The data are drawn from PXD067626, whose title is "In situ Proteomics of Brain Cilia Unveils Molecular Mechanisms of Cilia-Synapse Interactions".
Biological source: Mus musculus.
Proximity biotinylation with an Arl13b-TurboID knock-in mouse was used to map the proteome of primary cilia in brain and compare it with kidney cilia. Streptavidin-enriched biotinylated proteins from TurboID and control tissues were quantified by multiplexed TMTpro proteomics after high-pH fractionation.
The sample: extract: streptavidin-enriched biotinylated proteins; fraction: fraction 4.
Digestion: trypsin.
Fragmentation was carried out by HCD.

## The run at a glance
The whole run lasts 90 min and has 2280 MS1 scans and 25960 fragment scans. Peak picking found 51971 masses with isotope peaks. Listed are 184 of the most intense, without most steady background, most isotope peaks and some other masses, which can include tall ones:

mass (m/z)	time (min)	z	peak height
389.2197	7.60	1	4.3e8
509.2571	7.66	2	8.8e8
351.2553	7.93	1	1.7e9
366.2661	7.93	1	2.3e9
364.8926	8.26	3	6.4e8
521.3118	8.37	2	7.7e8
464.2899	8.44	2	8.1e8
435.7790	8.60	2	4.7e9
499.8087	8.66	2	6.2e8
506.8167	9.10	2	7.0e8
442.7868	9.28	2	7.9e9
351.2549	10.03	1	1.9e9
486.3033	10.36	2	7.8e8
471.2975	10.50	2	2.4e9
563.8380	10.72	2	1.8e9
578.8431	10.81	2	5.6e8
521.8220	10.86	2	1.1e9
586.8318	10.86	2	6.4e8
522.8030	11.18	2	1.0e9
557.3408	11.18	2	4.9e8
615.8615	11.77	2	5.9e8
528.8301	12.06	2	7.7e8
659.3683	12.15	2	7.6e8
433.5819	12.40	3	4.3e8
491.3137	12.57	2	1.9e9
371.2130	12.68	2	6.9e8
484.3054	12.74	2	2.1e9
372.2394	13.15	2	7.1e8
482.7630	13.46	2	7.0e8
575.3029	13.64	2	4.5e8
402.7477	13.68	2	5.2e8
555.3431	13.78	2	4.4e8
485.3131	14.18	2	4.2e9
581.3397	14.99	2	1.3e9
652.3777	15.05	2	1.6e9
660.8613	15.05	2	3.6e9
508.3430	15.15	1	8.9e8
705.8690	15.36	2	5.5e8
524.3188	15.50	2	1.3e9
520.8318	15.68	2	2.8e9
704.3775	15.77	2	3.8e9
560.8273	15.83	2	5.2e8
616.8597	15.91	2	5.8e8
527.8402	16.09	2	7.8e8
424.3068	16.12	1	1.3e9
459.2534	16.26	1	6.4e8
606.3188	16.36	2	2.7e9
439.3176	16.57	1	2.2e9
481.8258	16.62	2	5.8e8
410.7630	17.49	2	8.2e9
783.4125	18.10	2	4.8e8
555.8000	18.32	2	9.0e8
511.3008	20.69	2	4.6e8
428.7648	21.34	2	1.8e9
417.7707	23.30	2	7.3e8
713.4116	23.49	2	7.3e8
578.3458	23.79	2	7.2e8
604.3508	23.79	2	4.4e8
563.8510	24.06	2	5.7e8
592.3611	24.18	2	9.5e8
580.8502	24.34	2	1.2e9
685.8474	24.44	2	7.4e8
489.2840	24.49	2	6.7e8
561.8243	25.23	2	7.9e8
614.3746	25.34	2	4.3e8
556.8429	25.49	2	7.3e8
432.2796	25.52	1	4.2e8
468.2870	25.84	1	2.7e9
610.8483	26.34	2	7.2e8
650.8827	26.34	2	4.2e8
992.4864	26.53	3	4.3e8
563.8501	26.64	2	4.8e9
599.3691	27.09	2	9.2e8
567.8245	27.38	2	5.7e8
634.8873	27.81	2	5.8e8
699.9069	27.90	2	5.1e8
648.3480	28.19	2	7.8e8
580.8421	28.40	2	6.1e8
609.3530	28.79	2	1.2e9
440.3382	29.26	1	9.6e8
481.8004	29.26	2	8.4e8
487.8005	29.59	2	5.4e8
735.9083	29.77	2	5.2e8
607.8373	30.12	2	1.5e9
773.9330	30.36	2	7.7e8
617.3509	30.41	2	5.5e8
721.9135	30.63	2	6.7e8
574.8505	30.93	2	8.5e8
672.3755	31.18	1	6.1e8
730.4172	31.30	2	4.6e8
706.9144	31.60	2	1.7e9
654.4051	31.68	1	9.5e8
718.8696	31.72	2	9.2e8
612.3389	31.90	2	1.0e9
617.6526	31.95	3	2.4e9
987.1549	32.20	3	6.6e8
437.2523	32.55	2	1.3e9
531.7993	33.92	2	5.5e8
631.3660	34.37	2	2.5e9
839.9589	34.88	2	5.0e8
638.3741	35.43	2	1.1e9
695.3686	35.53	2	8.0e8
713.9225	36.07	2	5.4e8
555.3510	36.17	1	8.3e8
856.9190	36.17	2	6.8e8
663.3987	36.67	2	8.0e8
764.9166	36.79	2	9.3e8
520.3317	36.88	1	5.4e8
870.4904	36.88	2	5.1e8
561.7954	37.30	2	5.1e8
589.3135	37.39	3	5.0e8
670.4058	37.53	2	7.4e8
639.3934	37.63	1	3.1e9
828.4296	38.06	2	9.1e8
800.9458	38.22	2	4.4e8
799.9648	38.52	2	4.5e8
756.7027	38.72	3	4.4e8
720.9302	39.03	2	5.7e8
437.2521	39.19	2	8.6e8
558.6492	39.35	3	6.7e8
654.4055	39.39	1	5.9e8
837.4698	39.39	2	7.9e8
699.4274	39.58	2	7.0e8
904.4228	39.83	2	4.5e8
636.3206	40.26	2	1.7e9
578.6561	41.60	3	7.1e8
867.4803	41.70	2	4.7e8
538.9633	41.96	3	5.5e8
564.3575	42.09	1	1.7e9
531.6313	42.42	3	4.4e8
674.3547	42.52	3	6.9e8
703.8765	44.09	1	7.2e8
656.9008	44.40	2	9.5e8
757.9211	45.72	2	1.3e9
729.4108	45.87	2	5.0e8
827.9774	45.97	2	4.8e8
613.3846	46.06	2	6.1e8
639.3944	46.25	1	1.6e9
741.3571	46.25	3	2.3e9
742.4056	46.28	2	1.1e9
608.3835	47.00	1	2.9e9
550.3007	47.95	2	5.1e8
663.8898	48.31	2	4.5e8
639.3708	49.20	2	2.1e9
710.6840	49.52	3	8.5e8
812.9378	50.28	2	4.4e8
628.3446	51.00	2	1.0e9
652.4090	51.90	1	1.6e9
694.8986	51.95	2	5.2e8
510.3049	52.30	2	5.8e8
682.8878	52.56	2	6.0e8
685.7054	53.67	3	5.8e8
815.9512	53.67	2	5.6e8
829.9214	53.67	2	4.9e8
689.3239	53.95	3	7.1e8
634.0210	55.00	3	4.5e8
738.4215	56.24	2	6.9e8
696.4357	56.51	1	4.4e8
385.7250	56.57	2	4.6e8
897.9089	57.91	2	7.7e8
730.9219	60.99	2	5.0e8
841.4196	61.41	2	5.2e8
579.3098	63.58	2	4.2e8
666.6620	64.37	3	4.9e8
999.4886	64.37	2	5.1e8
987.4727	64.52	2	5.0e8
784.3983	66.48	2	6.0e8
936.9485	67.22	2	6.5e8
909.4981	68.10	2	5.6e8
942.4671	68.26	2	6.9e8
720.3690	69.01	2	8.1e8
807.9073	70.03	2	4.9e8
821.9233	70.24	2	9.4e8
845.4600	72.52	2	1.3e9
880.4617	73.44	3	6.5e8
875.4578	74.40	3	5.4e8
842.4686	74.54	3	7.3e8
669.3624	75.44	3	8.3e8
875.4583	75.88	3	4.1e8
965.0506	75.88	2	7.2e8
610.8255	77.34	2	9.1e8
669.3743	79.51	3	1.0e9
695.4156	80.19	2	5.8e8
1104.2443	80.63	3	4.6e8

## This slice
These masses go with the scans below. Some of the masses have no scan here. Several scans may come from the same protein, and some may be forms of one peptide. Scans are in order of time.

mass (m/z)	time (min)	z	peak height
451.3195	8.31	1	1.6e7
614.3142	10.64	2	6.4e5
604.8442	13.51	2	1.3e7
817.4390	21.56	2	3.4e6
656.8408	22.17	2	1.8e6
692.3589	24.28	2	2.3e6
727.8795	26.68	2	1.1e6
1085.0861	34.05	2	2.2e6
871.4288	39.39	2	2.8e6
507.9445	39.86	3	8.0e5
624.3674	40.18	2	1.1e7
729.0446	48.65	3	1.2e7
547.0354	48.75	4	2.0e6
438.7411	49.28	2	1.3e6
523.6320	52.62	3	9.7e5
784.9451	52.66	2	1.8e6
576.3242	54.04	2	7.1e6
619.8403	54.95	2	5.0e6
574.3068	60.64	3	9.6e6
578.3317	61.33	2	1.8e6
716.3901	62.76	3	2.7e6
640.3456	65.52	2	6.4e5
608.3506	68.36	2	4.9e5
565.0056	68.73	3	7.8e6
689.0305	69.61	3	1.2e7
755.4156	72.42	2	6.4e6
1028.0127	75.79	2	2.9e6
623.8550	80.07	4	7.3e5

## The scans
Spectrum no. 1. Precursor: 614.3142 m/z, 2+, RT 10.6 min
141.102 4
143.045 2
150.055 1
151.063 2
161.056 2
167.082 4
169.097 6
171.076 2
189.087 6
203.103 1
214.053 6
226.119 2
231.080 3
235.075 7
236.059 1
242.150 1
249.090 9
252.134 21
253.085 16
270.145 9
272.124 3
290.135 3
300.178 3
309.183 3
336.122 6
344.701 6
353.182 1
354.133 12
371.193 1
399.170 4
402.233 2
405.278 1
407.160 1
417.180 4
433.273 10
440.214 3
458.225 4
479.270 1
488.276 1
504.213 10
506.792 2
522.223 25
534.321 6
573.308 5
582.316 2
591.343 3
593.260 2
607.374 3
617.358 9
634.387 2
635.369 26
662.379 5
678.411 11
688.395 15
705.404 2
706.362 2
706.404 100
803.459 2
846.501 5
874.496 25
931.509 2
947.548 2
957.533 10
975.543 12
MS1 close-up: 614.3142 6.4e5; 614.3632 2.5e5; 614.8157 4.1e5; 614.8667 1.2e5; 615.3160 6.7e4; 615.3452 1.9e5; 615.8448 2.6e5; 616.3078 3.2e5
Best hit: [TMTpro]-QTTAPATM[Oxidation]S, 0.99
Explained peaks: 706.404 -> b(4), 635.369 -> b(3), 522.223 -> y(5), 874.496 -> b(6), 252.134 -> int. TAP-H2O, 253.085 -> y(2), 688.395 -> b(4)-H2O, 354.133 -> y(3), 975.543 -> b(7), 678.411 -> a(4), 957.533 -> b(7)-H2O, 504.213 -> y(5)-H2O, 433.273 -> b(1), 249.090 -> int. TM[Oxidation], 270.145 -> int. TAP, 617.358 -> b(3)-H2O, 235.075 -> y(2)-H2O, 336.122 -> y(3)-H2O, 189.087 -> y(2)-CH4SO, 169.097 -> int. AP, 534.321 -> b(2), 846.501 -> a(6), 141.102 -> int. AP-CO, 417.180 -> int. PATM[Oxidation], 458.225 -> y(5)-CH4SO, 290.135 -> y(3)-CH4SO, 231.080 -> int. TM[Oxidation]-H2O, 607.374 -> a(3), 803.459 -> b(5), 947.548 -> a(7), 593.260 -> y(6), 582.316 -> parent-CH4SO^2, 371.193 -> int. TTAP, 405.278 -> a(1), 407.160 -> y(4)-H2O, 203.103 -> int. TT

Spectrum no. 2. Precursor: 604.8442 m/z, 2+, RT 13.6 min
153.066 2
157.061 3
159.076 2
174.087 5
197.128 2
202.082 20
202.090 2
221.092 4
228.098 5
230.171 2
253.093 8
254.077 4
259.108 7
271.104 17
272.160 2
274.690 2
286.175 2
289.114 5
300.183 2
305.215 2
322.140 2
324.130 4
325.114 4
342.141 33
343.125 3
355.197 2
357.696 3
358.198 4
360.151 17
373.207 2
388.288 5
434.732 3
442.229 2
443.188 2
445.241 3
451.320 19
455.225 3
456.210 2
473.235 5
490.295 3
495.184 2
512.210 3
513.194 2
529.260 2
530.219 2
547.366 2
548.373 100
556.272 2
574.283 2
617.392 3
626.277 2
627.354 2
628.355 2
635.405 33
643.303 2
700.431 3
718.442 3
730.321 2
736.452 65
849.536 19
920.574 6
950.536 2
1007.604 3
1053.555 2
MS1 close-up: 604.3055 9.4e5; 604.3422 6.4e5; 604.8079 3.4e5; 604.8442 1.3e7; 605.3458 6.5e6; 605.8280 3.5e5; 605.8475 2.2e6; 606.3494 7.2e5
Best hit: NSSAITSPK[TMTpro], 0.99
Explained peaks: 548.373 -> y(2), 736.452 -> y(4), 342.141 -> b(4)-H2O, 635.405 -> y(3), 202.082 -> b(2), 849.536 -> y(5), 451.320 -> y(1), 271.104 -> b(3)-H2O, 360.151 -> b(4), 920.574 -> y(6), 289.114 -> b(3), 174.087 -> a(2), 473.235 -> b(5), 343.125 -> b(4)-NH3, 617.392 -> y(3)-H2O, 445.241 -> a(5), 718.442 -> y(4)-H2O, 455.225 -> b(5)-H2O, 1007.604 -> y(7), 305.215 -> tag ion, 159.076 -> int. SA, 574.283 -> b(6), 456.210 -> b(5)-NH3, 373.207 -> int. SAIT, 556.272 -> b(6)-H2O, 643.303 -> b(7)-H2O, 272.160 -> int. SAI, 286.175 -> int. AIT

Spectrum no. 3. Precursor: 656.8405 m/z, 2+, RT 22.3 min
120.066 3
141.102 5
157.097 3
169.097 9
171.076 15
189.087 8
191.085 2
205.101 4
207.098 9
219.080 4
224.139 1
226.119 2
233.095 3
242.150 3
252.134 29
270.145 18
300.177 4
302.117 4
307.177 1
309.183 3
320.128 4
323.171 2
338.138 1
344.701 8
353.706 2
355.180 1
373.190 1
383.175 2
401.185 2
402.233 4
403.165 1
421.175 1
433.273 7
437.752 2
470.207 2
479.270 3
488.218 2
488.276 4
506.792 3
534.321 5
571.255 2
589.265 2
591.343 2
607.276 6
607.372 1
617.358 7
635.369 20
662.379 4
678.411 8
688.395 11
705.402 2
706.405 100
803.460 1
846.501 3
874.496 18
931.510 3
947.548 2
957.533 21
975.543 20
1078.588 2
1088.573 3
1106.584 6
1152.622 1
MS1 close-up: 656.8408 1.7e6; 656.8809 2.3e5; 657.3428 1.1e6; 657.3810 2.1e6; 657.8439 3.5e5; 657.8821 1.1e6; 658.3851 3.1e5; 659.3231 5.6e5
Relative to scan 1, this peptide measures about 85.05 Da heavier. Shared peaks include that scan's b(1), b(2), b(3), b(4), b(5), b(6) and b(7). Shifted by that mass: that scan's y(2) to 338.138 (y(3) here), y(5) to 607.276 (y(6) here).
Best hit: [TMTpro]-QTTAPATMST, 0.99
Explained peaks: 706.405 -> b(4), 252.134 -> int. TAP-H2O, 957.533 -> b(7)-H2O, 975.543 -> b(7), 635.369 -> b(3), 874.496 -> b(6), 270.145 -> int. TAP, 688.395 -> b(4)-H2O, 207.098 -> y(2), 169.097 -> int. AP, 189.087 -> y(2)-H2O, 678.411 -> a(4), 433.273 -> b(1), 617.358 -> b(3)-H2O, 607.276 -> y(6), 1106.584 -> b(8), 534.321 -> b(2), 141.102 -> int. AP-CO, 320.128 -> y(3)-H2O, 205.101 -> int. TM-CO, 219.080 -> int. MS, 233.095 -> int. TM, 1088.573 -> b(8)-H2O, 846.501 -> a(6), 120.066 -> y(1), 589.265 -> y(6)-H2O, 401.185 -> int. PATM, 488.218 -> int. PATMS, 947.548 -> a(7), 191.085 -> int. MS-CO, 1078.588 -> a(8), 607.372 -> a(3), 421.175 -> y(4)-H2O, 803.460 -> b(5), 338.138 -> y(3)

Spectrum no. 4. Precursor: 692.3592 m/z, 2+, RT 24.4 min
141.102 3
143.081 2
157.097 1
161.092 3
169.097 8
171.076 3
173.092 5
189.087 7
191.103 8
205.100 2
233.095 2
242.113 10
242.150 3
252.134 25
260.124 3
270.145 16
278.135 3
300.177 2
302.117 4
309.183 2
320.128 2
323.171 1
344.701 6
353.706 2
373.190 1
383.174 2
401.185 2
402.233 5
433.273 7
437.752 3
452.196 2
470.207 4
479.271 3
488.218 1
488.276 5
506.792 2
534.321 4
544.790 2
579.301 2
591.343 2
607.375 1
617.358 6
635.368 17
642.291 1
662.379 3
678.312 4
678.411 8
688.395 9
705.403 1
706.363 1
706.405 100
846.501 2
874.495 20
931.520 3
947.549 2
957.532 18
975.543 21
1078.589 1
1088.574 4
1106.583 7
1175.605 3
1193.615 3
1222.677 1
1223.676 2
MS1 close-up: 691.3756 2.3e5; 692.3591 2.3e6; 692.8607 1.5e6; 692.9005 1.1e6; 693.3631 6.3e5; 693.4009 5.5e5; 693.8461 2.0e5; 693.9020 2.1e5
Against scan 3, this peptide measures about 71.04 Da heavier. The peaks in common include scan 3's b(1), b(2), b(3), b(4), b(6), b(7) and b(8). Moved by the same mass: scan 3's y(1) to 191.103 (y(2) here), y(2) to 278.135 (y(3) here), y(6) to 678.312 (y(7) here).
Best hit: [TMTpro]-QTTAPATMSTA, 0.99
Explained peaks: 706.405 -> b(4), 252.134 -> int. TAP-H2O, 975.543 -> b(7), 874.495 -> b(6), 957.532 -> b(7)-H2O, 635.368 -> b(3), 270.145 -> int. TAP, 688.395 -> b(4)-H2O, 191.103 -> y(2), 169.097 -> int. AP, 678.411 -> a(4), 1106.583 -> b(8), 189.087 -> int. ST, 433.273 -> b(1), 617.358 -> b(3)-H2O, 173.092 -> y(2)-H2O, 534.321 -> b(2), 302.117 -> int. TMS-H2O, 678.312 -> y(7), 1088.574 -> b(8)-H2O, 141.102 -> int. AP-CO, 161.092 -> int. ST-CO, 260.124 -> y(3)-H2O, 171.076 -> int. ST-H2O, 278.135 -> y(3), 1175.605 -> b(9)-H2O, 1193.615 -> b(9), 205.100 -> int. TM-CO, 846.501 -> a(6), 233.095 -> int. TM, 401.185 -> int. PATM, 320.128 -> int. TMS, 947.549 -> a(7), 1078.589 -> a(8), 488.218 -> int. PATMS, 607.375 -> a(3)

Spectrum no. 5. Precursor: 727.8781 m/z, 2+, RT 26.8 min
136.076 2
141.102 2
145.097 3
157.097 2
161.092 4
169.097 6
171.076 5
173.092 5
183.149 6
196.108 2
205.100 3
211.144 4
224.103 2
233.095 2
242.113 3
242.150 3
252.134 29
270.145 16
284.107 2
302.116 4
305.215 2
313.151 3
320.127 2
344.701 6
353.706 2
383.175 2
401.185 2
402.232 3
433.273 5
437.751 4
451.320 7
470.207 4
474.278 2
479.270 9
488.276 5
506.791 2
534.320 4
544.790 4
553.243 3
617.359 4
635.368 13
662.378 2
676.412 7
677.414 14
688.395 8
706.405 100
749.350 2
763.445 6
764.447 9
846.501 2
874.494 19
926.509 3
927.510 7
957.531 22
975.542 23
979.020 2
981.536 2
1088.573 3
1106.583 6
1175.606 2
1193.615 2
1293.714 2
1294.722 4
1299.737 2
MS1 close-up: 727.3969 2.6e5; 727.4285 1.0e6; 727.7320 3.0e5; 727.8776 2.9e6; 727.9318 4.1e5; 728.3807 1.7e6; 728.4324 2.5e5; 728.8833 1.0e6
Compared with scan 4, the neutral mass is about 71.04 Da heavier. The peaks in common include that scan's b(1), b(2), b(3), b(4), b(6), b(7), b(8) and b(9). Moved by the same mass: that scan's y(7) to 749.350 (y(8) here).
Best hit: [TMTpro]-QTTAPATMSTAA, 0.99
Explained peaks: 706.405 -> b(4), 252.134 -> int. TAP-H2O, 975.542 -> b(7), 957.531 -> b(7)-H2O, 874.494 -> b(6), 270.145 -> int. TAP, 635.368 -> b(3), 688.395 -> b(4)-H2O, 169.097 -> int. AP, 1106.583 -> b(8), 433.273 -> b(1), 173.092 -> int. TA, 302.116 -> int. TMS-H2O, 161.092 -> y(2), 534.320 -> b(2), 617.359 -> b(3)-H2O, 145.097 -> int. TA-CO, 1088.573 -> b(8)-H2O, 205.100 -> int. TM-CO, 401.185 -> int. PATM, 141.102 -> int. AP-CO, 1193.615 -> b(9), 233.095 -> int. TM, 1175.606 -> b(9)-H2O, 305.215 -> tag ion, 846.501 -> a(6), 749.350 -> y(8), 320.127 -> int. TMS

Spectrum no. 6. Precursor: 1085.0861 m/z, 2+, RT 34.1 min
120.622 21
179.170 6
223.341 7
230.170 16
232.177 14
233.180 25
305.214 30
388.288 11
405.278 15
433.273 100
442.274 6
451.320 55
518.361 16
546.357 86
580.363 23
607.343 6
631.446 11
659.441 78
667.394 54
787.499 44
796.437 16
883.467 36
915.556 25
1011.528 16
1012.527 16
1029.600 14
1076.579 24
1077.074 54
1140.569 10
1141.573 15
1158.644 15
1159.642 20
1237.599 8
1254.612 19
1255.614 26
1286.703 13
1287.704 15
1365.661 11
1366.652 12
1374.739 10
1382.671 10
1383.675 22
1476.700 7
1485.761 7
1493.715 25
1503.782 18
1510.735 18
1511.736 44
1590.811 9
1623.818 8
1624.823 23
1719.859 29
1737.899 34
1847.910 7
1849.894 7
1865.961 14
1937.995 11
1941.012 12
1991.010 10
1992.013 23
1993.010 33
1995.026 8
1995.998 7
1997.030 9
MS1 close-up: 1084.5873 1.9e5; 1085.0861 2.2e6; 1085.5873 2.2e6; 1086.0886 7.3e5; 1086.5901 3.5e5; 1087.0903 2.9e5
Best hit: [TMTpro]-QLIQQNEQSESEK[TMTpro], 0.99
Explained peaks: 433.273 -> b(1), 546.357 -> b(2), 659.441 -> b(3), 451.320 -> y(1), 667.394 -> y(3), 1077.074 -> parent-NH3^2+i, 787.499 -> b(4), 883.467 -> y(5), 305.214 -> tag ion, 1719.859 -> y(12)-NH3, 1255.614 -> y(8)+i, 915.556 -> b(5), 1493.715 -> y(10)-NH3, 1076.579 -> parent-NH3^2, 580.363 -> y(2), 1159.642 -> b(7)+i, 1254.612 -> y(8), 1510.735 -> y(10), 1012.527 -> y(6)+i, 1011.528 -> y(6), 518.361 -> a(2), 796.437 -> y(4), 1287.704 -> b(8)+i, 1158.644 -> b(7), 405.278 -> a(1), 1029.600 -> b(6), 1286.703 -> b(8), 631.446 -> a(3), 1382.671 -> y(9), 1140.569 -> y(7), 1623.818 -> y(11), 1485.761 -> b(10)-NH3

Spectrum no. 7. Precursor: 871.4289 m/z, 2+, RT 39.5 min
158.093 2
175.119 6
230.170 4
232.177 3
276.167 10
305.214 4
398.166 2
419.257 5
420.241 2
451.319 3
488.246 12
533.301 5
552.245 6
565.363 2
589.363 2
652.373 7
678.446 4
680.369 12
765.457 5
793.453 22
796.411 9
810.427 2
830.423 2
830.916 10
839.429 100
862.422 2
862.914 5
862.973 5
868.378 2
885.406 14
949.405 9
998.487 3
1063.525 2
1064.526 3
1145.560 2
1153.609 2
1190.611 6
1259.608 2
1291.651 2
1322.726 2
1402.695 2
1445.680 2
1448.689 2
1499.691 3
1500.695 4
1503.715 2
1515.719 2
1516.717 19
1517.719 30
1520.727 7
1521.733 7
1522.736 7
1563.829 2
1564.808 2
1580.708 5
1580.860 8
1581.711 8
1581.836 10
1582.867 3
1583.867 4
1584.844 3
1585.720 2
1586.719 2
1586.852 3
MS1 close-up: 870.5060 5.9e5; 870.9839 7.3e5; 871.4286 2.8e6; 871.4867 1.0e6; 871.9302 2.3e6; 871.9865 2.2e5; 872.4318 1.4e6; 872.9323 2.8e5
Best hit: [TMTpro]-NNFLPNADM[Oxidation]ETR, 0.99
Explained peaks: 839.429 -> parent-CH4SO^2, 793.453 -> b(4), 885.406 -> y(8)-CH4SO, 488.246 -> y(4)-CH4SO, 680.369 -> b(3), 276.167 -> y(2), 949.405 -> y(8), 652.373 -> a(3), 1190.611 -> b(8), 175.119 -> y(1), 552.245 -> y(4), 533.301 -> b(2), 419.257 -> b(1), 862.914 -> parent-NH3^2, 765.457 -> a(4), 305.214 -> tag ion, 998.487 -> y(9)-CH4SO, 1259.608 -> y(11)-CH4SO, 398.166 -> int. PNAD, 1402.695 -> b(10)-CH4SO, 862.422 -> parent-H2O^2, 1145.560 -> y(10)-CH4SO, 158.093 -> y(1)-NH3, 1448.689 -> b(10)-H2O

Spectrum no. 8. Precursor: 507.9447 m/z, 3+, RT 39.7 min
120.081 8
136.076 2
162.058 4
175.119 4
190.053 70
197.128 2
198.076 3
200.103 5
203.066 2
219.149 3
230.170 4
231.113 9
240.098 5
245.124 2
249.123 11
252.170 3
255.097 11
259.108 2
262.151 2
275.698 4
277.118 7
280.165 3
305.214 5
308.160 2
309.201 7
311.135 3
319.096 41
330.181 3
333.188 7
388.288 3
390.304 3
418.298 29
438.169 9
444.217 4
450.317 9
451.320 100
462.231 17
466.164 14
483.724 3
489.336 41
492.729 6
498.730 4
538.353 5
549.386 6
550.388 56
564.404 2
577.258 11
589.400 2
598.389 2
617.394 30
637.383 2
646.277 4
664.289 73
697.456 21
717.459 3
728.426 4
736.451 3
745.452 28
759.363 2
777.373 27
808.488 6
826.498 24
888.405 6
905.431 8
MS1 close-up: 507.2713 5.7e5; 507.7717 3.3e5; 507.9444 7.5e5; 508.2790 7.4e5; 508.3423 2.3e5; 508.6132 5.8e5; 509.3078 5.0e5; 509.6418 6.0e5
Best hit: [TMTpro]-LAQQISDEASR, 0.99
Explained peaks: 664.289 -> y(6), 489.336 -> b(2), 617.394 -> b(3), 418.298 -> b(1), 745.452 -> b(4), 777.373 -> y(7), 462.231 -> y(4), 577.258 -> y(5), 905.431 -> y(8), 333.188 -> y(3), 888.405 -> y(8)-NH3, 305.214 -> tag ion, 646.277 -> y(6)-H2O, 175.119 -> y(1), 728.426 -> b(4)-NH3, 444.217 -> y(4)-H2O, 717.459 -> a(4), 390.304 -> a(1), 262.151 -> y(2), 589.400 -> a(3), 759.363 -> y(7)-H2O, 245.124 -> y(2)-NH3

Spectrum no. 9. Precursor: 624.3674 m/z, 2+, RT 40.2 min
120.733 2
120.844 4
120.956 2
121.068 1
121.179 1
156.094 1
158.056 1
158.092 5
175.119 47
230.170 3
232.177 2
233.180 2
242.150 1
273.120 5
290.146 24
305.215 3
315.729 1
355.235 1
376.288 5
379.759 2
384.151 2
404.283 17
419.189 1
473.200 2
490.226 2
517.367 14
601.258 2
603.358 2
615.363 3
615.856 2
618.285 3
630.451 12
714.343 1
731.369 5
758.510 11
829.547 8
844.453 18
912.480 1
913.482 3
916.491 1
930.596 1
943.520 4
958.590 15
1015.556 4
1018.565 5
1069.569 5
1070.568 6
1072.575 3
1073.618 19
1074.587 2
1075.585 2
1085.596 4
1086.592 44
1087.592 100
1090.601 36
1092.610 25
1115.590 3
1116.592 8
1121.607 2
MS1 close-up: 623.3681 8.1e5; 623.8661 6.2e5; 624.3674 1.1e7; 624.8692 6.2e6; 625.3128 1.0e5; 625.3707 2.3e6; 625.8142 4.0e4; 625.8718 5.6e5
Best hit: [TMTpro]-VLLQAEDR, 0.98
Explained peaks: 175.119 -> y(1), 290.146 -> y(2), 1073.618 -> b(7), 844.453 -> y(7), 404.283 -> b(1), 958.590 -> b(6), 517.367 -> b(2), 630.451 -> b(3), 758.510 -> b(4), 829.547 -> b(5), 376.288 -> a(1), 731.369 -> y(6), 273.120 -> y(2)-NH3, 158.092 -> y(1)-NH3, 305.215 -> tag ion, 615.363 -> parent-H2O^2, 618.285 -> y(5), 490.226 -> y(4), 473.200 -> y(4)-NH3, 615.856 -> parent-NH3^2, 601.258 -> y(5)-NH3, 930.596 -> a(6), 242.150 -> int. LQ, 419.189 -> y(3), 355.235 -> int. LLQ, 714.343 -> y(6)-NH3

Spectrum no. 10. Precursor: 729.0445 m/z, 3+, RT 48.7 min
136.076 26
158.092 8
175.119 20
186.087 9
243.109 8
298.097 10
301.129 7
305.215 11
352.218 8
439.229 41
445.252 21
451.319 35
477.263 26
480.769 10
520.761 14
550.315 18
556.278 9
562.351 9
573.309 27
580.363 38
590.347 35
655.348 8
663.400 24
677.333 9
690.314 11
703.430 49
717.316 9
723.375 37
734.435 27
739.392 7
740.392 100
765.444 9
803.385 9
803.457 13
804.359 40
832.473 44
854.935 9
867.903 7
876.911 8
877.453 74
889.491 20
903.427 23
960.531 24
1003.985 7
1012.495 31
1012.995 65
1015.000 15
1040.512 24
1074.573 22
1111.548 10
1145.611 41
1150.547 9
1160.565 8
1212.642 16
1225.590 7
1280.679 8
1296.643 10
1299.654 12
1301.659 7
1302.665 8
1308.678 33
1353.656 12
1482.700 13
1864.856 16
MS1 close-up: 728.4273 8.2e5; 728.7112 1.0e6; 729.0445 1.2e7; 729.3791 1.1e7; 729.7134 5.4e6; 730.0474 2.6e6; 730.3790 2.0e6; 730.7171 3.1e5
Best hit: [TMTpro]-GDLLEGANAYHC[Carbamidomethyl]EK[TMTpro], 0.99
Explained peaks: 740.392 -> y(3), 877.453 -> y(4), 703.430 -> b(4), 832.473 -> b(5), 1145.611 -> b(9), 439.229 -> y(4)^2, 580.363 -> y(2), 723.375 -> b(11)^2, 590.347 -> b(3), 451.319 -> y(1), 1308.678 -> b(10), 136.076 -> imm. Y, 477.263 -> b(2), 1040.512 -> y(5), 960.531 -> b(7), 1074.573 -> b(8), 889.491 -> b(6), 520.761 -> y(5)^2, 1482.700 -> y(10), 1353.656 -> y(9), 305.215 -> tag ion, 1296.643 -> y(8), 1111.548 -> y(6), 298.097 -> int. HC[Carbamidomethyl], 186.087 -> int. AN, 556.278 -> y(6)^2, 803.385 -> b(12)^2, 677.333 -> y(9)^2, 854.935 -> y(12)^2, 562.351 -> a(3), 243.109 -> int. GAN, 1280.679 -> a(10), 158.092 -> int. AN-CO, 867.903 -> b(13)^2, 1225.590 -> y(7), 301.129 -> int. YH

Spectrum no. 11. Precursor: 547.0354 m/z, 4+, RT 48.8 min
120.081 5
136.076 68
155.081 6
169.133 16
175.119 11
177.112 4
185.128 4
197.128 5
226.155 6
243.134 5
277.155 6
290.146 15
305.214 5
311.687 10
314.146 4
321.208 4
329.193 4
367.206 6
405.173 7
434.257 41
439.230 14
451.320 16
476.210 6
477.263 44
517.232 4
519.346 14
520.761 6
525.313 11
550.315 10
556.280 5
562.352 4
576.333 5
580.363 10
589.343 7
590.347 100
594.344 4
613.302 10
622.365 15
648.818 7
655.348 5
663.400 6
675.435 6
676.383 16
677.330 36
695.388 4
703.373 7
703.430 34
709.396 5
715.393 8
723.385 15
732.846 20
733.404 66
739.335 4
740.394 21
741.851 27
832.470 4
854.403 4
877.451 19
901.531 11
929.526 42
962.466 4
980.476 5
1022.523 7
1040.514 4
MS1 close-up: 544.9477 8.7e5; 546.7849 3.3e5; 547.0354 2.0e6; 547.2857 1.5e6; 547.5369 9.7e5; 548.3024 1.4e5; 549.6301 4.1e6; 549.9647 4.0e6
The same neutral mass as scan 10, in a different charge state and at about the same time. Shared peaks include that scan's y(2), y(3), y(4), y(4)^2, y(5), y(5)^2, y(6)^2 and y(9)^2.
Best hit: [TMTpro]-GDLLEGANAYHC[Carbamidomethyl]EK[TMTpro], 0.99
Explained peaks: 590.347 -> b(3), 136.076 -> imm. Y, 477.263 -> b(2), 677.330 -> y(9)^2, 703.430 -> b(4), 741.851 -> y(10)^2, 740.394 -> y(3), 732.846 -> y(10)-H2O^2, 877.451 -> y(4), 451.320 -> y(1), 439.230 -> y(4)^2, 613.302 -> y(7)^2, 580.363 -> y(2), 648.818 -> y(8)^2, 520.761 -> y(5)^2, 675.435 -> a(4), 305.214 -> tag ion, 556.280 -> y(6)^2, 243.134 -> int. LE, 1040.514 -> y(5), 314.146 -> int. GANA, 562.352 -> a(3), 832.470 -> b(5)

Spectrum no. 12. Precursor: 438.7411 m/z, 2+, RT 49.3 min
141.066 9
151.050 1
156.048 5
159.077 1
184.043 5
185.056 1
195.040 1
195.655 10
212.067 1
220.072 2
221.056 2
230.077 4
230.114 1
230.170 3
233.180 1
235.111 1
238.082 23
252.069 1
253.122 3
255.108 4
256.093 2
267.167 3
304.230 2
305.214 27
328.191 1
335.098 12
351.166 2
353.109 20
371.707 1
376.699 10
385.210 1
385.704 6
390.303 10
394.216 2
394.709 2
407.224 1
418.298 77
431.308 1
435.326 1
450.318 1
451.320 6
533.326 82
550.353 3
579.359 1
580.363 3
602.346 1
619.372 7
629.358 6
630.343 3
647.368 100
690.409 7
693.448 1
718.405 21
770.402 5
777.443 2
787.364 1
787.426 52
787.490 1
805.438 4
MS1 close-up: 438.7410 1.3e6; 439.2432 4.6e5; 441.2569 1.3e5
Best hit: no reliable match

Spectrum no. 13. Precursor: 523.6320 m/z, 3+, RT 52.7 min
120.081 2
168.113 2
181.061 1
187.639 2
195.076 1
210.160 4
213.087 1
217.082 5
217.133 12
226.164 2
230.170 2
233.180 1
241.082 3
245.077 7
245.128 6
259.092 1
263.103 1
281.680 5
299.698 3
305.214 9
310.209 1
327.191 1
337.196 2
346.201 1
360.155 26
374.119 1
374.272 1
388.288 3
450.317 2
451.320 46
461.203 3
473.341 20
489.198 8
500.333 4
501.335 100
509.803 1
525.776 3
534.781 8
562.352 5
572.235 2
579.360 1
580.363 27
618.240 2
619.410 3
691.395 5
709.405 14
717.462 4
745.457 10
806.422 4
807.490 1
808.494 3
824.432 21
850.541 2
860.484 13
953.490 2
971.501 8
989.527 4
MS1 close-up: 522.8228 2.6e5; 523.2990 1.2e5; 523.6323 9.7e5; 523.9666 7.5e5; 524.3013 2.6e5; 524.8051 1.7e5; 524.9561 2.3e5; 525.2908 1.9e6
Best hit: [TMTpro]-PVPFDEEK[TMTpro], 0.99
Explained peaks: 501.335 -> b(2), 451.320 -> y(1), 580.363 -> y(2), 360.155 -> int. PFD, 824.432 -> y(4), 473.341 -> a(2), 709.405 -> y(3), 860.484 -> b(5), 217.133 -> int. PF-CO, 745.457 -> b(4), 305.214 -> tag ion, 534.781 -> y(6)^2, 489.198 -> int. PFDE, 971.501 -> y(5), 245.077 -> int. DE, 245.128 -> int. PF, 562.352 -> y(2)-H2O, 691.395 -> y(3)-H2O, 217.082 -> int. DE-CO, 281.680 -> y(2)-H2O^2, 717.462 -> a(4), 806.422 -> y(4)-H2O, 989.527 -> b(6), 241.082 -> int. EE-H2O, 525.776 -> y(6)-H2O^2, 226.164 -> y(1)^2, 618.240 -> int. PFDEE, 953.490 -> y(5)-H2O, 120.081 -> imm. F, 346.201 -> y(3)-H2O^2, 259.092 -> int. EE, 263.103 -> int. FD, 374.119 -> int. DEE, 374.272 -> a(1)

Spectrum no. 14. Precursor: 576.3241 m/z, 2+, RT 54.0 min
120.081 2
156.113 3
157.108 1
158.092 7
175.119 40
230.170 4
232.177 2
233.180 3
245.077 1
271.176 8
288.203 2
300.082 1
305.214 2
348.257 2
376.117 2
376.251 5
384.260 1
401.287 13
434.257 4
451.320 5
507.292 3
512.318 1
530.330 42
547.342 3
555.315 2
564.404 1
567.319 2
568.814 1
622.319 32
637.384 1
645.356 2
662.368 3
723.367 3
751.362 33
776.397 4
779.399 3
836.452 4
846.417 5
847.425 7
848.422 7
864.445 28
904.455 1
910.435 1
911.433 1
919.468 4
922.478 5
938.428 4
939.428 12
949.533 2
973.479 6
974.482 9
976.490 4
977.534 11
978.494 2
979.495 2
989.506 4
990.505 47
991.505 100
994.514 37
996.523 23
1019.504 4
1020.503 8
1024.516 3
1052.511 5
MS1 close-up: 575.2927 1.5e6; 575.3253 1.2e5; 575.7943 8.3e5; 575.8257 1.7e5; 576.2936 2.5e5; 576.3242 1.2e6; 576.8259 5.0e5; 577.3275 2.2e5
Best hit: [TMTpro]-AMDELLR, 0.99
Explained peaks: 530.330 -> y(4), 175.119 -> y(1), 751.362 -> b(4), 622.319 -> b(3), 864.445 -> b(5), 401.287 -> y(3), 977.534 -> b(6), 271.176 -> y(2)-NH3, 158.092 -> y(1)-NH3, 376.251 -> b(1), 836.452 -> a(5), 776.397 -> y(6), 507.292 -> b(2), 723.367 -> a(4), 305.214 -> tag ion, 567.319 -> parent-H2O^2, 645.356 -> y(5), 288.203 -> y(2), 949.533 -> a(6), 376.117 -> int. MDE, 348.257 -> a(1), 384.260 -> y(3)-NH3, 157.108 -> y(1)-H2O, 512.318 -> y(4)-H2O

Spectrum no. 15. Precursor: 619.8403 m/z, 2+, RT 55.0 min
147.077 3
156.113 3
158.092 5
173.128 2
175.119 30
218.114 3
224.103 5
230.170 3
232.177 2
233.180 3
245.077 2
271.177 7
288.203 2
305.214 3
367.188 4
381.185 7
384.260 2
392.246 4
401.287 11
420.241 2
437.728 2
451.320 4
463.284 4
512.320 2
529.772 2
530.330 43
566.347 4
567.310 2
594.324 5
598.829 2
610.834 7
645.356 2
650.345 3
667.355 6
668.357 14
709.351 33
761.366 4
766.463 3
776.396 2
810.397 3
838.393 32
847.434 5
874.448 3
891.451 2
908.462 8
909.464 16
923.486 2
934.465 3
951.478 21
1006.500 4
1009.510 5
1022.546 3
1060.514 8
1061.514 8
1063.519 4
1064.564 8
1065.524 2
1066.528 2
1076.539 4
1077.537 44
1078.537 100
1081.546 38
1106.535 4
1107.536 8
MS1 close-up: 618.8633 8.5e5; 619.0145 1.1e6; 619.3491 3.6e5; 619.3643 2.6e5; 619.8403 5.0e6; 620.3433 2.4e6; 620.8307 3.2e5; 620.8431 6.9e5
Against scan 14, this peptide measures about 87.03 Da heavier. Recurring here: scan 14's y(1), y(2), y(3), y(4), y(5) and y(6). Moved by the same mass: scan 14's b(1) to 463.284 (b(2) here), b(2) to 594.324 (b(3) here), b(3) to 709.351 (b(4) here), b(4) to 838.393 (b(5) here), b(5) to 951.478 (b(6) here).
Best hit: [TMTpro]-SAMDELLR, 0.99
Explained peaks: 530.330 -> y(4), 709.351 -> b(4), 838.393 -> b(5), 175.119 -> y(1), 951.478 -> b(6), 401.287 -> y(3), 1064.564 -> b(7), 271.177 -> y(2)-NH3, 610.834 -> parent-H2O^2, 594.324 -> b(3), 847.434 -> y(7), 158.092 -> y(1)-NH3, 463.284 -> b(2), 392.246 -> b(1), 305.214 -> tag ion, 810.397 -> a(5), 923.486 -> a(6), 776.396 -> y(6), 384.260 -> y(3)-NH3, 288.203 -> y(2), 512.320 -> y(4)-H2O, 645.356 -> y(5)

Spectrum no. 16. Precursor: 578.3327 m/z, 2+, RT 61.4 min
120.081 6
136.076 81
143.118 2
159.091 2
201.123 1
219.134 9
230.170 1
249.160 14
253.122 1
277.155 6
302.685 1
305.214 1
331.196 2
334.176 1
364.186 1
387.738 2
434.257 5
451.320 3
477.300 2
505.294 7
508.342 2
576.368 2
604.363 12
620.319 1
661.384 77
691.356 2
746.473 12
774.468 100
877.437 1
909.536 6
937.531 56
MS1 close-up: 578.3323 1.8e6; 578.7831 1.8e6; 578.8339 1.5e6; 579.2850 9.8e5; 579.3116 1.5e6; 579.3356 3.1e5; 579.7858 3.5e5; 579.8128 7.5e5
Best hit: [TMTpro]-EAVGIYIS, 0.99
Explained peaks: 774.468 -> b(5), 136.076 -> imm. Y, 661.384 -> b(4), 937.531 -> b(6), 249.160 -> int. IY-CO, 604.363 -> b(3), 746.473 -> a(5), 219.134 -> y(2), 505.294 -> b(2), 277.155 -> int. IY, 909.536 -> a(6), 434.257 -> b(1), 576.368 -> a(3), 477.300 -> a(2), 334.176 -> int. GIY, 201.123 -> y(2)-H2O, 364.186 -> y(3)-H2O, 305.214 -> tag ion

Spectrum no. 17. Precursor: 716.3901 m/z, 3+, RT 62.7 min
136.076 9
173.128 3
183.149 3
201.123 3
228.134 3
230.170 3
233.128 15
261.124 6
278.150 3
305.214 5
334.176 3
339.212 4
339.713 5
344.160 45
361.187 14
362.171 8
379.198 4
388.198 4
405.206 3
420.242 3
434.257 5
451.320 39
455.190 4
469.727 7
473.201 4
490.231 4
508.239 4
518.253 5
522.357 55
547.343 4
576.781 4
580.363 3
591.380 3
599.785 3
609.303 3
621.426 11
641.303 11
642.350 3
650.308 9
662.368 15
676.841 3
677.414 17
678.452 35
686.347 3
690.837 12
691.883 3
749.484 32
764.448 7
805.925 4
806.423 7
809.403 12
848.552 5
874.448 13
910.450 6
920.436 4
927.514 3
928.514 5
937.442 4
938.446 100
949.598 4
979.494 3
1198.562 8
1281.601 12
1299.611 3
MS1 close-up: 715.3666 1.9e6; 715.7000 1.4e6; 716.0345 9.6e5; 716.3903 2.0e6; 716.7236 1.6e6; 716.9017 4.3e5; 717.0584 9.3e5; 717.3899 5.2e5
Best hit: [TMTpro]-ELDM[Oxidation]EPYTVAGVAK[TMTpro], 0.99
Explained peaks: 938.446 -> b(5), 522.357 -> y(2), 344.160 -> int. PYT-H2O, 451.320 -> y(1), 678.452 -> y(4), 749.484 -> y(5), 662.368 -> b(3), 233.128 -> int. PY-CO, 874.448 -> b(5)-CH4SO, 809.403 -> b(4), 1281.601 -> b(8)-H2O, 621.426 -> y(3), 136.076 -> imm. Y, 362.171 -> int. PYT, 1198.562 -> b(7), 910.450 -> a(5), 261.124 -> int. PY, 848.552 -> y(6), 305.214 -> tag ion, 434.257 -> b(1), 920.436 -> b(5)-H2O, 547.343 -> b(2), 949.598 -> y(7), 228.134 -> int. VAG, 173.128 -> int. TV-CO, 201.123 -> int. TV, 1299.611 -> b(8)

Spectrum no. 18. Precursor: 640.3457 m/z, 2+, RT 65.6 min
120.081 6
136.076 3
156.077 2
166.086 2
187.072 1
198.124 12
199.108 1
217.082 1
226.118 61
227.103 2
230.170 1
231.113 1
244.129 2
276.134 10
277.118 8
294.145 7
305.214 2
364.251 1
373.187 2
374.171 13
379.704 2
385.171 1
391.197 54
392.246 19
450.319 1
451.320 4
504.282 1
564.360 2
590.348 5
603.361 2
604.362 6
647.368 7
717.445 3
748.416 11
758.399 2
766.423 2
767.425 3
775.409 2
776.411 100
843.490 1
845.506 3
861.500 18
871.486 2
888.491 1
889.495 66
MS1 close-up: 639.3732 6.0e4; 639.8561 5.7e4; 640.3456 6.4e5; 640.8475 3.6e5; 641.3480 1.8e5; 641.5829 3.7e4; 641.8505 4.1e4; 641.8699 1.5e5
Best hit: [TMTpro]-SPTGEIPQF, 0.99
Explained peaks: 776.411 -> b(5), 889.495 -> b(6), 226.118 -> int. PQ, 391.197 -> y(3), 392.246 -> b(1), 861.500 -> a(6), 374.171 -> y(3)-NH3, 198.124 -> int. PQ-CO, 748.416 -> a(5), 276.134 -> y(2)-H2O, 277.118 -> y(2)-NH3, 294.145 -> y(2), 647.368 -> b(4), 120.081 -> imm. F, 590.348 -> b(3), 305.214 -> tag ion, 871.486 -> b(6)-H2O, 373.187 -> y(3)-H2O, 758.399 -> b(5)-H2O, 166.086 -> y(1), 385.171 -> int. PTGE, 187.072 -> int. GE, 504.282 -> y(4), 364.251 -> a(1), 199.108 -> int. PT

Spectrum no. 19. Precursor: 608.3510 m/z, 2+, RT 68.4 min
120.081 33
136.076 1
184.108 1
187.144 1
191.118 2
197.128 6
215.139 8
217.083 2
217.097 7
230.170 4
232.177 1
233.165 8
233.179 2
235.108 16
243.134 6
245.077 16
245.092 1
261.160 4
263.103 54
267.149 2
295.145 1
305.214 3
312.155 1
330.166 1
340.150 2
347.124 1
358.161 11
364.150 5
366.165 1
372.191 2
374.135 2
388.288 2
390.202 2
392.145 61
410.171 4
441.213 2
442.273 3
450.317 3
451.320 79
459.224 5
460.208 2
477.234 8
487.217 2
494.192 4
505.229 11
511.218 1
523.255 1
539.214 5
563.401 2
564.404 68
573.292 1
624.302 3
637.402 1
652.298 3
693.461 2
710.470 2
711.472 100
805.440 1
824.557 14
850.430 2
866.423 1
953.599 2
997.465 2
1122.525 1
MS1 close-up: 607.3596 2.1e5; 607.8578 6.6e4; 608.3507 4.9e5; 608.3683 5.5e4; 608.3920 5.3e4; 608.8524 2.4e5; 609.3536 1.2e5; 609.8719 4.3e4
Best hit: FDEIFLK[TMTpro], 0.98
Explained peaks: 711.472 -> y(3), 451.320 -> y(1), 564.404 -> y(2), 392.145 -> b(3), 263.103 -> b(2), 120.081 -> imm. F, 235.108 -> a(2), 245.077 -> int. DE, 824.557 -> y(4), 358.161 -> int. DEI, 505.229 -> b(4), 477.234 -> a(4), 215.139 -> int. EI-CO, 233.165 -> int. IF-CO, 243.134 -> int. EI, 364.150 -> a(3), 261.160 -> int. IF, 652.298 -> b(5), 624.302 -> a(5), 305.214 -> tag ion, 953.599 -> y(5), 374.135 -> b(3)-H2O, 390.202 -> int. EIF, 693.461 -> y(3)-H2O, 217.083 -> int. DE-CO, 372.191 -> int. EIF-H2O, 487.217 -> b(4)-H2O, 340.150 -> int. DEI-H2O, 245.092 -> b(2)-H2O

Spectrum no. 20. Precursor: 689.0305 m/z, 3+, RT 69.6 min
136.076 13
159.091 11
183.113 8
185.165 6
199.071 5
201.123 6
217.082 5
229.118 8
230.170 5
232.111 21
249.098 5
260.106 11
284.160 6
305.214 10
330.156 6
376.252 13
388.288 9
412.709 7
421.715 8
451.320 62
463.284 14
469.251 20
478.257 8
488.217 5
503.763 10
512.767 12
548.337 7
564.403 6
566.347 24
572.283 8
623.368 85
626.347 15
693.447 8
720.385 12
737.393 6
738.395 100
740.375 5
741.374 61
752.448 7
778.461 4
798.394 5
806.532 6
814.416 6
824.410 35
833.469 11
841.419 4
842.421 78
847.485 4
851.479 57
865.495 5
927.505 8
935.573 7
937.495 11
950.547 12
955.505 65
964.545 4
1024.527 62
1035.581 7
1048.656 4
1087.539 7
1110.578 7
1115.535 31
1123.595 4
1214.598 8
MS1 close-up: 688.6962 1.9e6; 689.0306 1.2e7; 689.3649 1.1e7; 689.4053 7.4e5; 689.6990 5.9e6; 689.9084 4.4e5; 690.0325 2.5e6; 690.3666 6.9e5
Best hit: [TMTpro]-ASYDTLC[Carbamidomethyl]VLDGDK[TMTpro], 0.99
Explained peaks: 738.395 -> y(4), 623.368 -> y(3), 842.421 -> b(5), 955.505 -> b(6), 451.320 -> y(1), 741.374 -> b(4), 851.479 -> y(5), 824.410 -> b(5)-H2O, 1115.535 -> b(7), 566.347 -> y(2), 232.111 -> int. C[Carbamidomethyl]V-CO, 626.347 -> b(3), 463.284 -> b(2), 376.252 -> b(1), 136.076 -> imm. Y, 950.547 -> y(6), 720.385 -> y(4)-H2O, 937.495 -> b(6)-H2O, 260.106 -> int. C[Carbamidomethyl]V, 833.469 -> y(5)-H2O, 305.214 -> tag ion, 927.505 -> a(6), 1214.598 -> b(8), 229.118 -> int. LD, 548.337 -> y(2)-H2O, 1087.539 -> a(7), 1110.578 -> y(7), 201.123 -> int. LD-CO, 488.217 -> int. C[Carbamidomethyl]VLD, 199.071 -> int. DT-H2O, 217.082 -> int. DT

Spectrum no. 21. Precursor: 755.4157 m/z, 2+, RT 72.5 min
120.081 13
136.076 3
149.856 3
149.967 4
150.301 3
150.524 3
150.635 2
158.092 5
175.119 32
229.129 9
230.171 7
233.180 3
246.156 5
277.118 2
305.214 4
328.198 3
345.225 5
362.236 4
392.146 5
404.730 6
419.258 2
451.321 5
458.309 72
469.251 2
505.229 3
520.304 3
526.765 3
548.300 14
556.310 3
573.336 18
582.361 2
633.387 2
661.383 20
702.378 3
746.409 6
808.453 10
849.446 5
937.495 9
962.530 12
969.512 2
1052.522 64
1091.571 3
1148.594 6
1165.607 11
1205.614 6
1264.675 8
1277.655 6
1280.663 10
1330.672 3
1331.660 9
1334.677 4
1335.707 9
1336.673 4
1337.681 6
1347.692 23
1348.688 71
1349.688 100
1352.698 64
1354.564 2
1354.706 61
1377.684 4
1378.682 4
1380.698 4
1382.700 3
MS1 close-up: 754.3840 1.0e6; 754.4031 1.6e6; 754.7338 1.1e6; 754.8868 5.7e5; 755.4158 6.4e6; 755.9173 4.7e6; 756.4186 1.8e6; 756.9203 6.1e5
Best hit: [TMTpro]-GGELFEDIVAR, 0.99
Explained peaks: 458.309 -> y(4), 1052.522 -> b(7), 175.119 -> y(1), 661.383 -> b(4), 573.336 -> y(5), 548.300 -> b(3), 120.081 -> imm. F, 962.530 -> y(8), 1165.607 -> b(8), 808.453 -> b(5), 1335.707 -> b(10), 229.129 -> y(2)-NH3, 937.495 -> b(6), 1264.675 -> b(9), 1148.594 -> y(10), 746.409 -> parent-H2O^2, 849.446 -> y(7), 345.225 -> y(3), 158.092 -> y(1)-NH3, 392.146 -> int. FED, 246.156 -> y(2), 305.214 -> tag ion, 362.236 -> b(1), 505.229 -> int. LFED, 702.378 -> y(6), 328.198 -> y(3)-NH3, 1091.571 -> y(9), 556.310 -> y(5)-NH3, 520.304 -> a(3), 419.258 -> b(2), 277.118 -> int. FE, 633.387 -> a(4)

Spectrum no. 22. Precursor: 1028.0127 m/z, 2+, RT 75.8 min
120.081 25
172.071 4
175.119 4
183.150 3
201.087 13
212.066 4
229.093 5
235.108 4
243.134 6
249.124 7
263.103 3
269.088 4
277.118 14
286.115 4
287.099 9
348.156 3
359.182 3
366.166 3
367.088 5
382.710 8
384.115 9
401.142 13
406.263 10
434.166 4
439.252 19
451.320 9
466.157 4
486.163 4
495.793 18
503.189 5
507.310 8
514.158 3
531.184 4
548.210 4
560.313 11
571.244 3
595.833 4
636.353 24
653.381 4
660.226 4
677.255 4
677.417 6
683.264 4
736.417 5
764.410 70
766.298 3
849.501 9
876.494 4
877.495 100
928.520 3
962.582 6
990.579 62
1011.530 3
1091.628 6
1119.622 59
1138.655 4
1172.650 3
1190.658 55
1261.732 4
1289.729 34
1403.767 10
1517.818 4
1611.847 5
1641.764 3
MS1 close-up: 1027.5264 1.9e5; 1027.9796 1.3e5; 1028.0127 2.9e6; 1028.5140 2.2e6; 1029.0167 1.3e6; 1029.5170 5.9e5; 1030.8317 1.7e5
Best hit: [TMTpro]-TTEQLIEAVNNGDFEA, 0.99
Explained peaks: 877.495 -> b(5), 764.410 -> b(4), 990.579 -> b(6), 1119.622 -> b(7), 1190.658 -> b(8), 1289.729 -> b(9), 120.081 -> imm. F, 636.353 -> b(3), 277.118 -> int. FE, 401.142 -> int. NNGD, 201.087 -> y(2)-H2O, 406.263 -> b(1), 1403.767 -> b(10), 287.099 -> int. NGD, 849.501 -> a(5), 507.310 -> b(2), 249.124 -> int. FE-CO, 962.582 -> a(6), 243.134 -> int. IE, 1091.628 -> a(7), 736.417 -> a(4), 229.093 -> int. NN, 235.108 -> int. DF-CO, 286.115 -> int. NNG, 434.166 -> int. NGDF, 172.071 -> int. NG, 1261.732 -> a(9), 1517.818 -> b(11), 1172.650 -> b(8)-H2O, 366.166 -> y(3), 766.298 -> y(7), 348.156 -> y(3)-H2O, 263.103 -> int. DF

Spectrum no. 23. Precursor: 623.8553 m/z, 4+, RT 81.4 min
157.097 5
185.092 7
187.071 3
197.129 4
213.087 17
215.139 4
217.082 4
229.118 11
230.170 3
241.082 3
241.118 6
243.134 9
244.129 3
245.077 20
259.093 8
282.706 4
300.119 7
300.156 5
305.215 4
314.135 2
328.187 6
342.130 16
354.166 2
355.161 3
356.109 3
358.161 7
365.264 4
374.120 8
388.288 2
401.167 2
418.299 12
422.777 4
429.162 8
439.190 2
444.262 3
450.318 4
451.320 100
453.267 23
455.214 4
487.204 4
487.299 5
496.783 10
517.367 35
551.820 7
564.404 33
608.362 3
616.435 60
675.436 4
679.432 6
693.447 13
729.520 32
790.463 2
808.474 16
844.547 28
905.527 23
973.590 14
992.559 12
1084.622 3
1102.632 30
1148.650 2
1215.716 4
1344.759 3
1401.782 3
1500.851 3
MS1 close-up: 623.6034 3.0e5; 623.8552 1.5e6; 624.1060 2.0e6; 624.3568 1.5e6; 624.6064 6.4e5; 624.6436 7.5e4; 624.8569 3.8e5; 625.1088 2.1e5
Best hit: [TMTpro]-LVVLDEELEGVSPDELK[TMTpro], 0.99
Explained peaks: 451.320 -> y(1), 616.435 -> b(3), 517.367 -> b(2), 564.404 -> y(2), 729.520 -> b(4), 1102.632 -> b(7), 844.547 -> b(5), 453.267 -> y(5)^2, 905.527 -> y(5), 245.077 -> int. DE, 213.087 -> int. PD, 808.474 -> y(4), 342.130 -> int. PDE, 973.590 -> b(6), 693.447 -> y(3), 418.299 -> b(1), 992.559 -> y(6), 229.118 -> int. LD, 496.783 -> y(6)^2, 243.134 -> int. EL, 374.120 -> int. DEE, 429.162 -> int. SPDE, 259.093 -> int. EE, 358.161 -> int. LDE, 300.119 -> int. SPD, 185.092 -> int. SP, 328.187 -> int. VLD, 157.097 -> int. GV, 300.156 -> int. LEG, 282.706 -> y(2)^2, 215.139 -> int. EL-CO, 217.082 -> int. DE-CO, 1215.716 -> b(8), 675.436 -> y(3)-H2O, 487.204 -> int. LDEE, 455.214 -> int. PDEL, 305.215 -> tag ion, 244.129 -> int. GVS, 1344.759 -> b(9), 1401.782 -> b(10), 241.082 -> int. EE-H2O, 444.262 -> y(5)-H2O^2, 187.071 -> int. EG, 1500.851 -> b(11), 356.109 -> int. DEE-H2O, 1084.622 -> b(7)-H2O, 1148.650 -> y(8), 790.463 -> y(4)-H2O

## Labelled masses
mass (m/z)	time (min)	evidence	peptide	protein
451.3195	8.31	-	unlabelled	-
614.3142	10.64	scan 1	[TMTpro]-QTTAPATM[Oxidation]S	Camk2b
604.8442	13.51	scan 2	NSSAITSPK[TMTpro]	Camk2b
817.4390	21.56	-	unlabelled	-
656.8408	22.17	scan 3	[TMTpro]-QTTAPATMST	Camk2b
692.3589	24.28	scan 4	[TMTpro]-QTTAPATMSTA	Camk2b
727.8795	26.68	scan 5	[TMTpro]-QTTAPATMSTAA	Camk2b
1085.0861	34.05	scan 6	[TMTpro]-QLIQQNEQSESEK[TMTpro]	Usp9x
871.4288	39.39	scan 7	[TMTpro]-NNFLPNADM[Oxidation]ETR	Usp9x
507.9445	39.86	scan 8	[TMTpro]-LAQQISDEASR	Usp9x
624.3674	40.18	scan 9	[TMTpro]-VLLQAEDR	Mlycd (or a close relative)
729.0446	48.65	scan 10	[TMTpro]-GDLLEGANAYHC[Carbamidomethyl]EK[TMTpro]	Usp9x (or a close relative)
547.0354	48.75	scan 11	[TMTpro]-GDLLEGANAYHC[Carbamidomethyl]EK[TMTpro]	Usp9x (or a close relative)
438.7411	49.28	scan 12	unlabelled	-
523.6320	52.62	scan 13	[TMTpro]-PVPFDEEK[TMTpro]	Plcg1
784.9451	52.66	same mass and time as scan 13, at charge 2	[TMTpro]-PVPFDEEK[TMTpro]	Plcg1
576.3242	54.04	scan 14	[TMTpro]-AMDELLR	Mlycd
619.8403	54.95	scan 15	[TMTpro]-SAMDELLR	Mlycd
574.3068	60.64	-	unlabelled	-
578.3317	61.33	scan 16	[TMTpro]-EAVGIYIS	Ahsa1
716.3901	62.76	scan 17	[TMTpro]-ELDM[Oxidation]EPYTVAGVAK[TMTpro]	Usp9x
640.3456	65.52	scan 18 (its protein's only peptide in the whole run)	[TMTpro]-SPTGEIPQF	Dip2c (rests on one peptide)
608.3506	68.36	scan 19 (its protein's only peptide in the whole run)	FDEIFLK[TMTpro]	Eps15l1 (rests on one peptide)
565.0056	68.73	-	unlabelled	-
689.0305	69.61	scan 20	[TMTpro]-ASYDTLC[Carbamidomethyl]VLDGDK[TMTpro]	Usp9x
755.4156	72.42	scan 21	[TMTpro]-GGELFEDIVAR	Camk2b (or a close relative)
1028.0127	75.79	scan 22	[TMTpro]-TTEQLIEAVNNGDFEA	Camk2b
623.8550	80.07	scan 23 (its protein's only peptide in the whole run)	[TMTpro]-LVVLDEELEGVSPDELK[TMTpro]	Gmfb (rests on one peptide)

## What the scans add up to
- Scans 1, 2, 3, 4, 5, 21 and 22: 7 peptides of Calcium/calmodulin-dependent protein kinase type II subunit beta (Camk2b, P28652). These scans cover residues 95-105, 319-330, 361-369 and 417-432 of its 542 residues. 1 of the peptides could also come from a close relative.
- Scans 6, 7, 8, 10, 11, 17 and 20: 6 peptides of Ubiquitin carboxyl-terminal hydrolase 9X (Usp9x, P70398). These scans cover residues 825-837, 1133-1144, 1221-1231, 1760-1773, 1821-1834 and 1845-1857 of its 2559 residues. 1 of the peptides could also come from a close relative.
- Scans 9, 14 and 15: 3 peptides of Malonyl-CoA decarboxylase, mitochondrial (Mlycd, Q99J39). These scans cover residues 37-44 and 120-127 of its 492 residues. 1 of the peptides could also come from a close relative.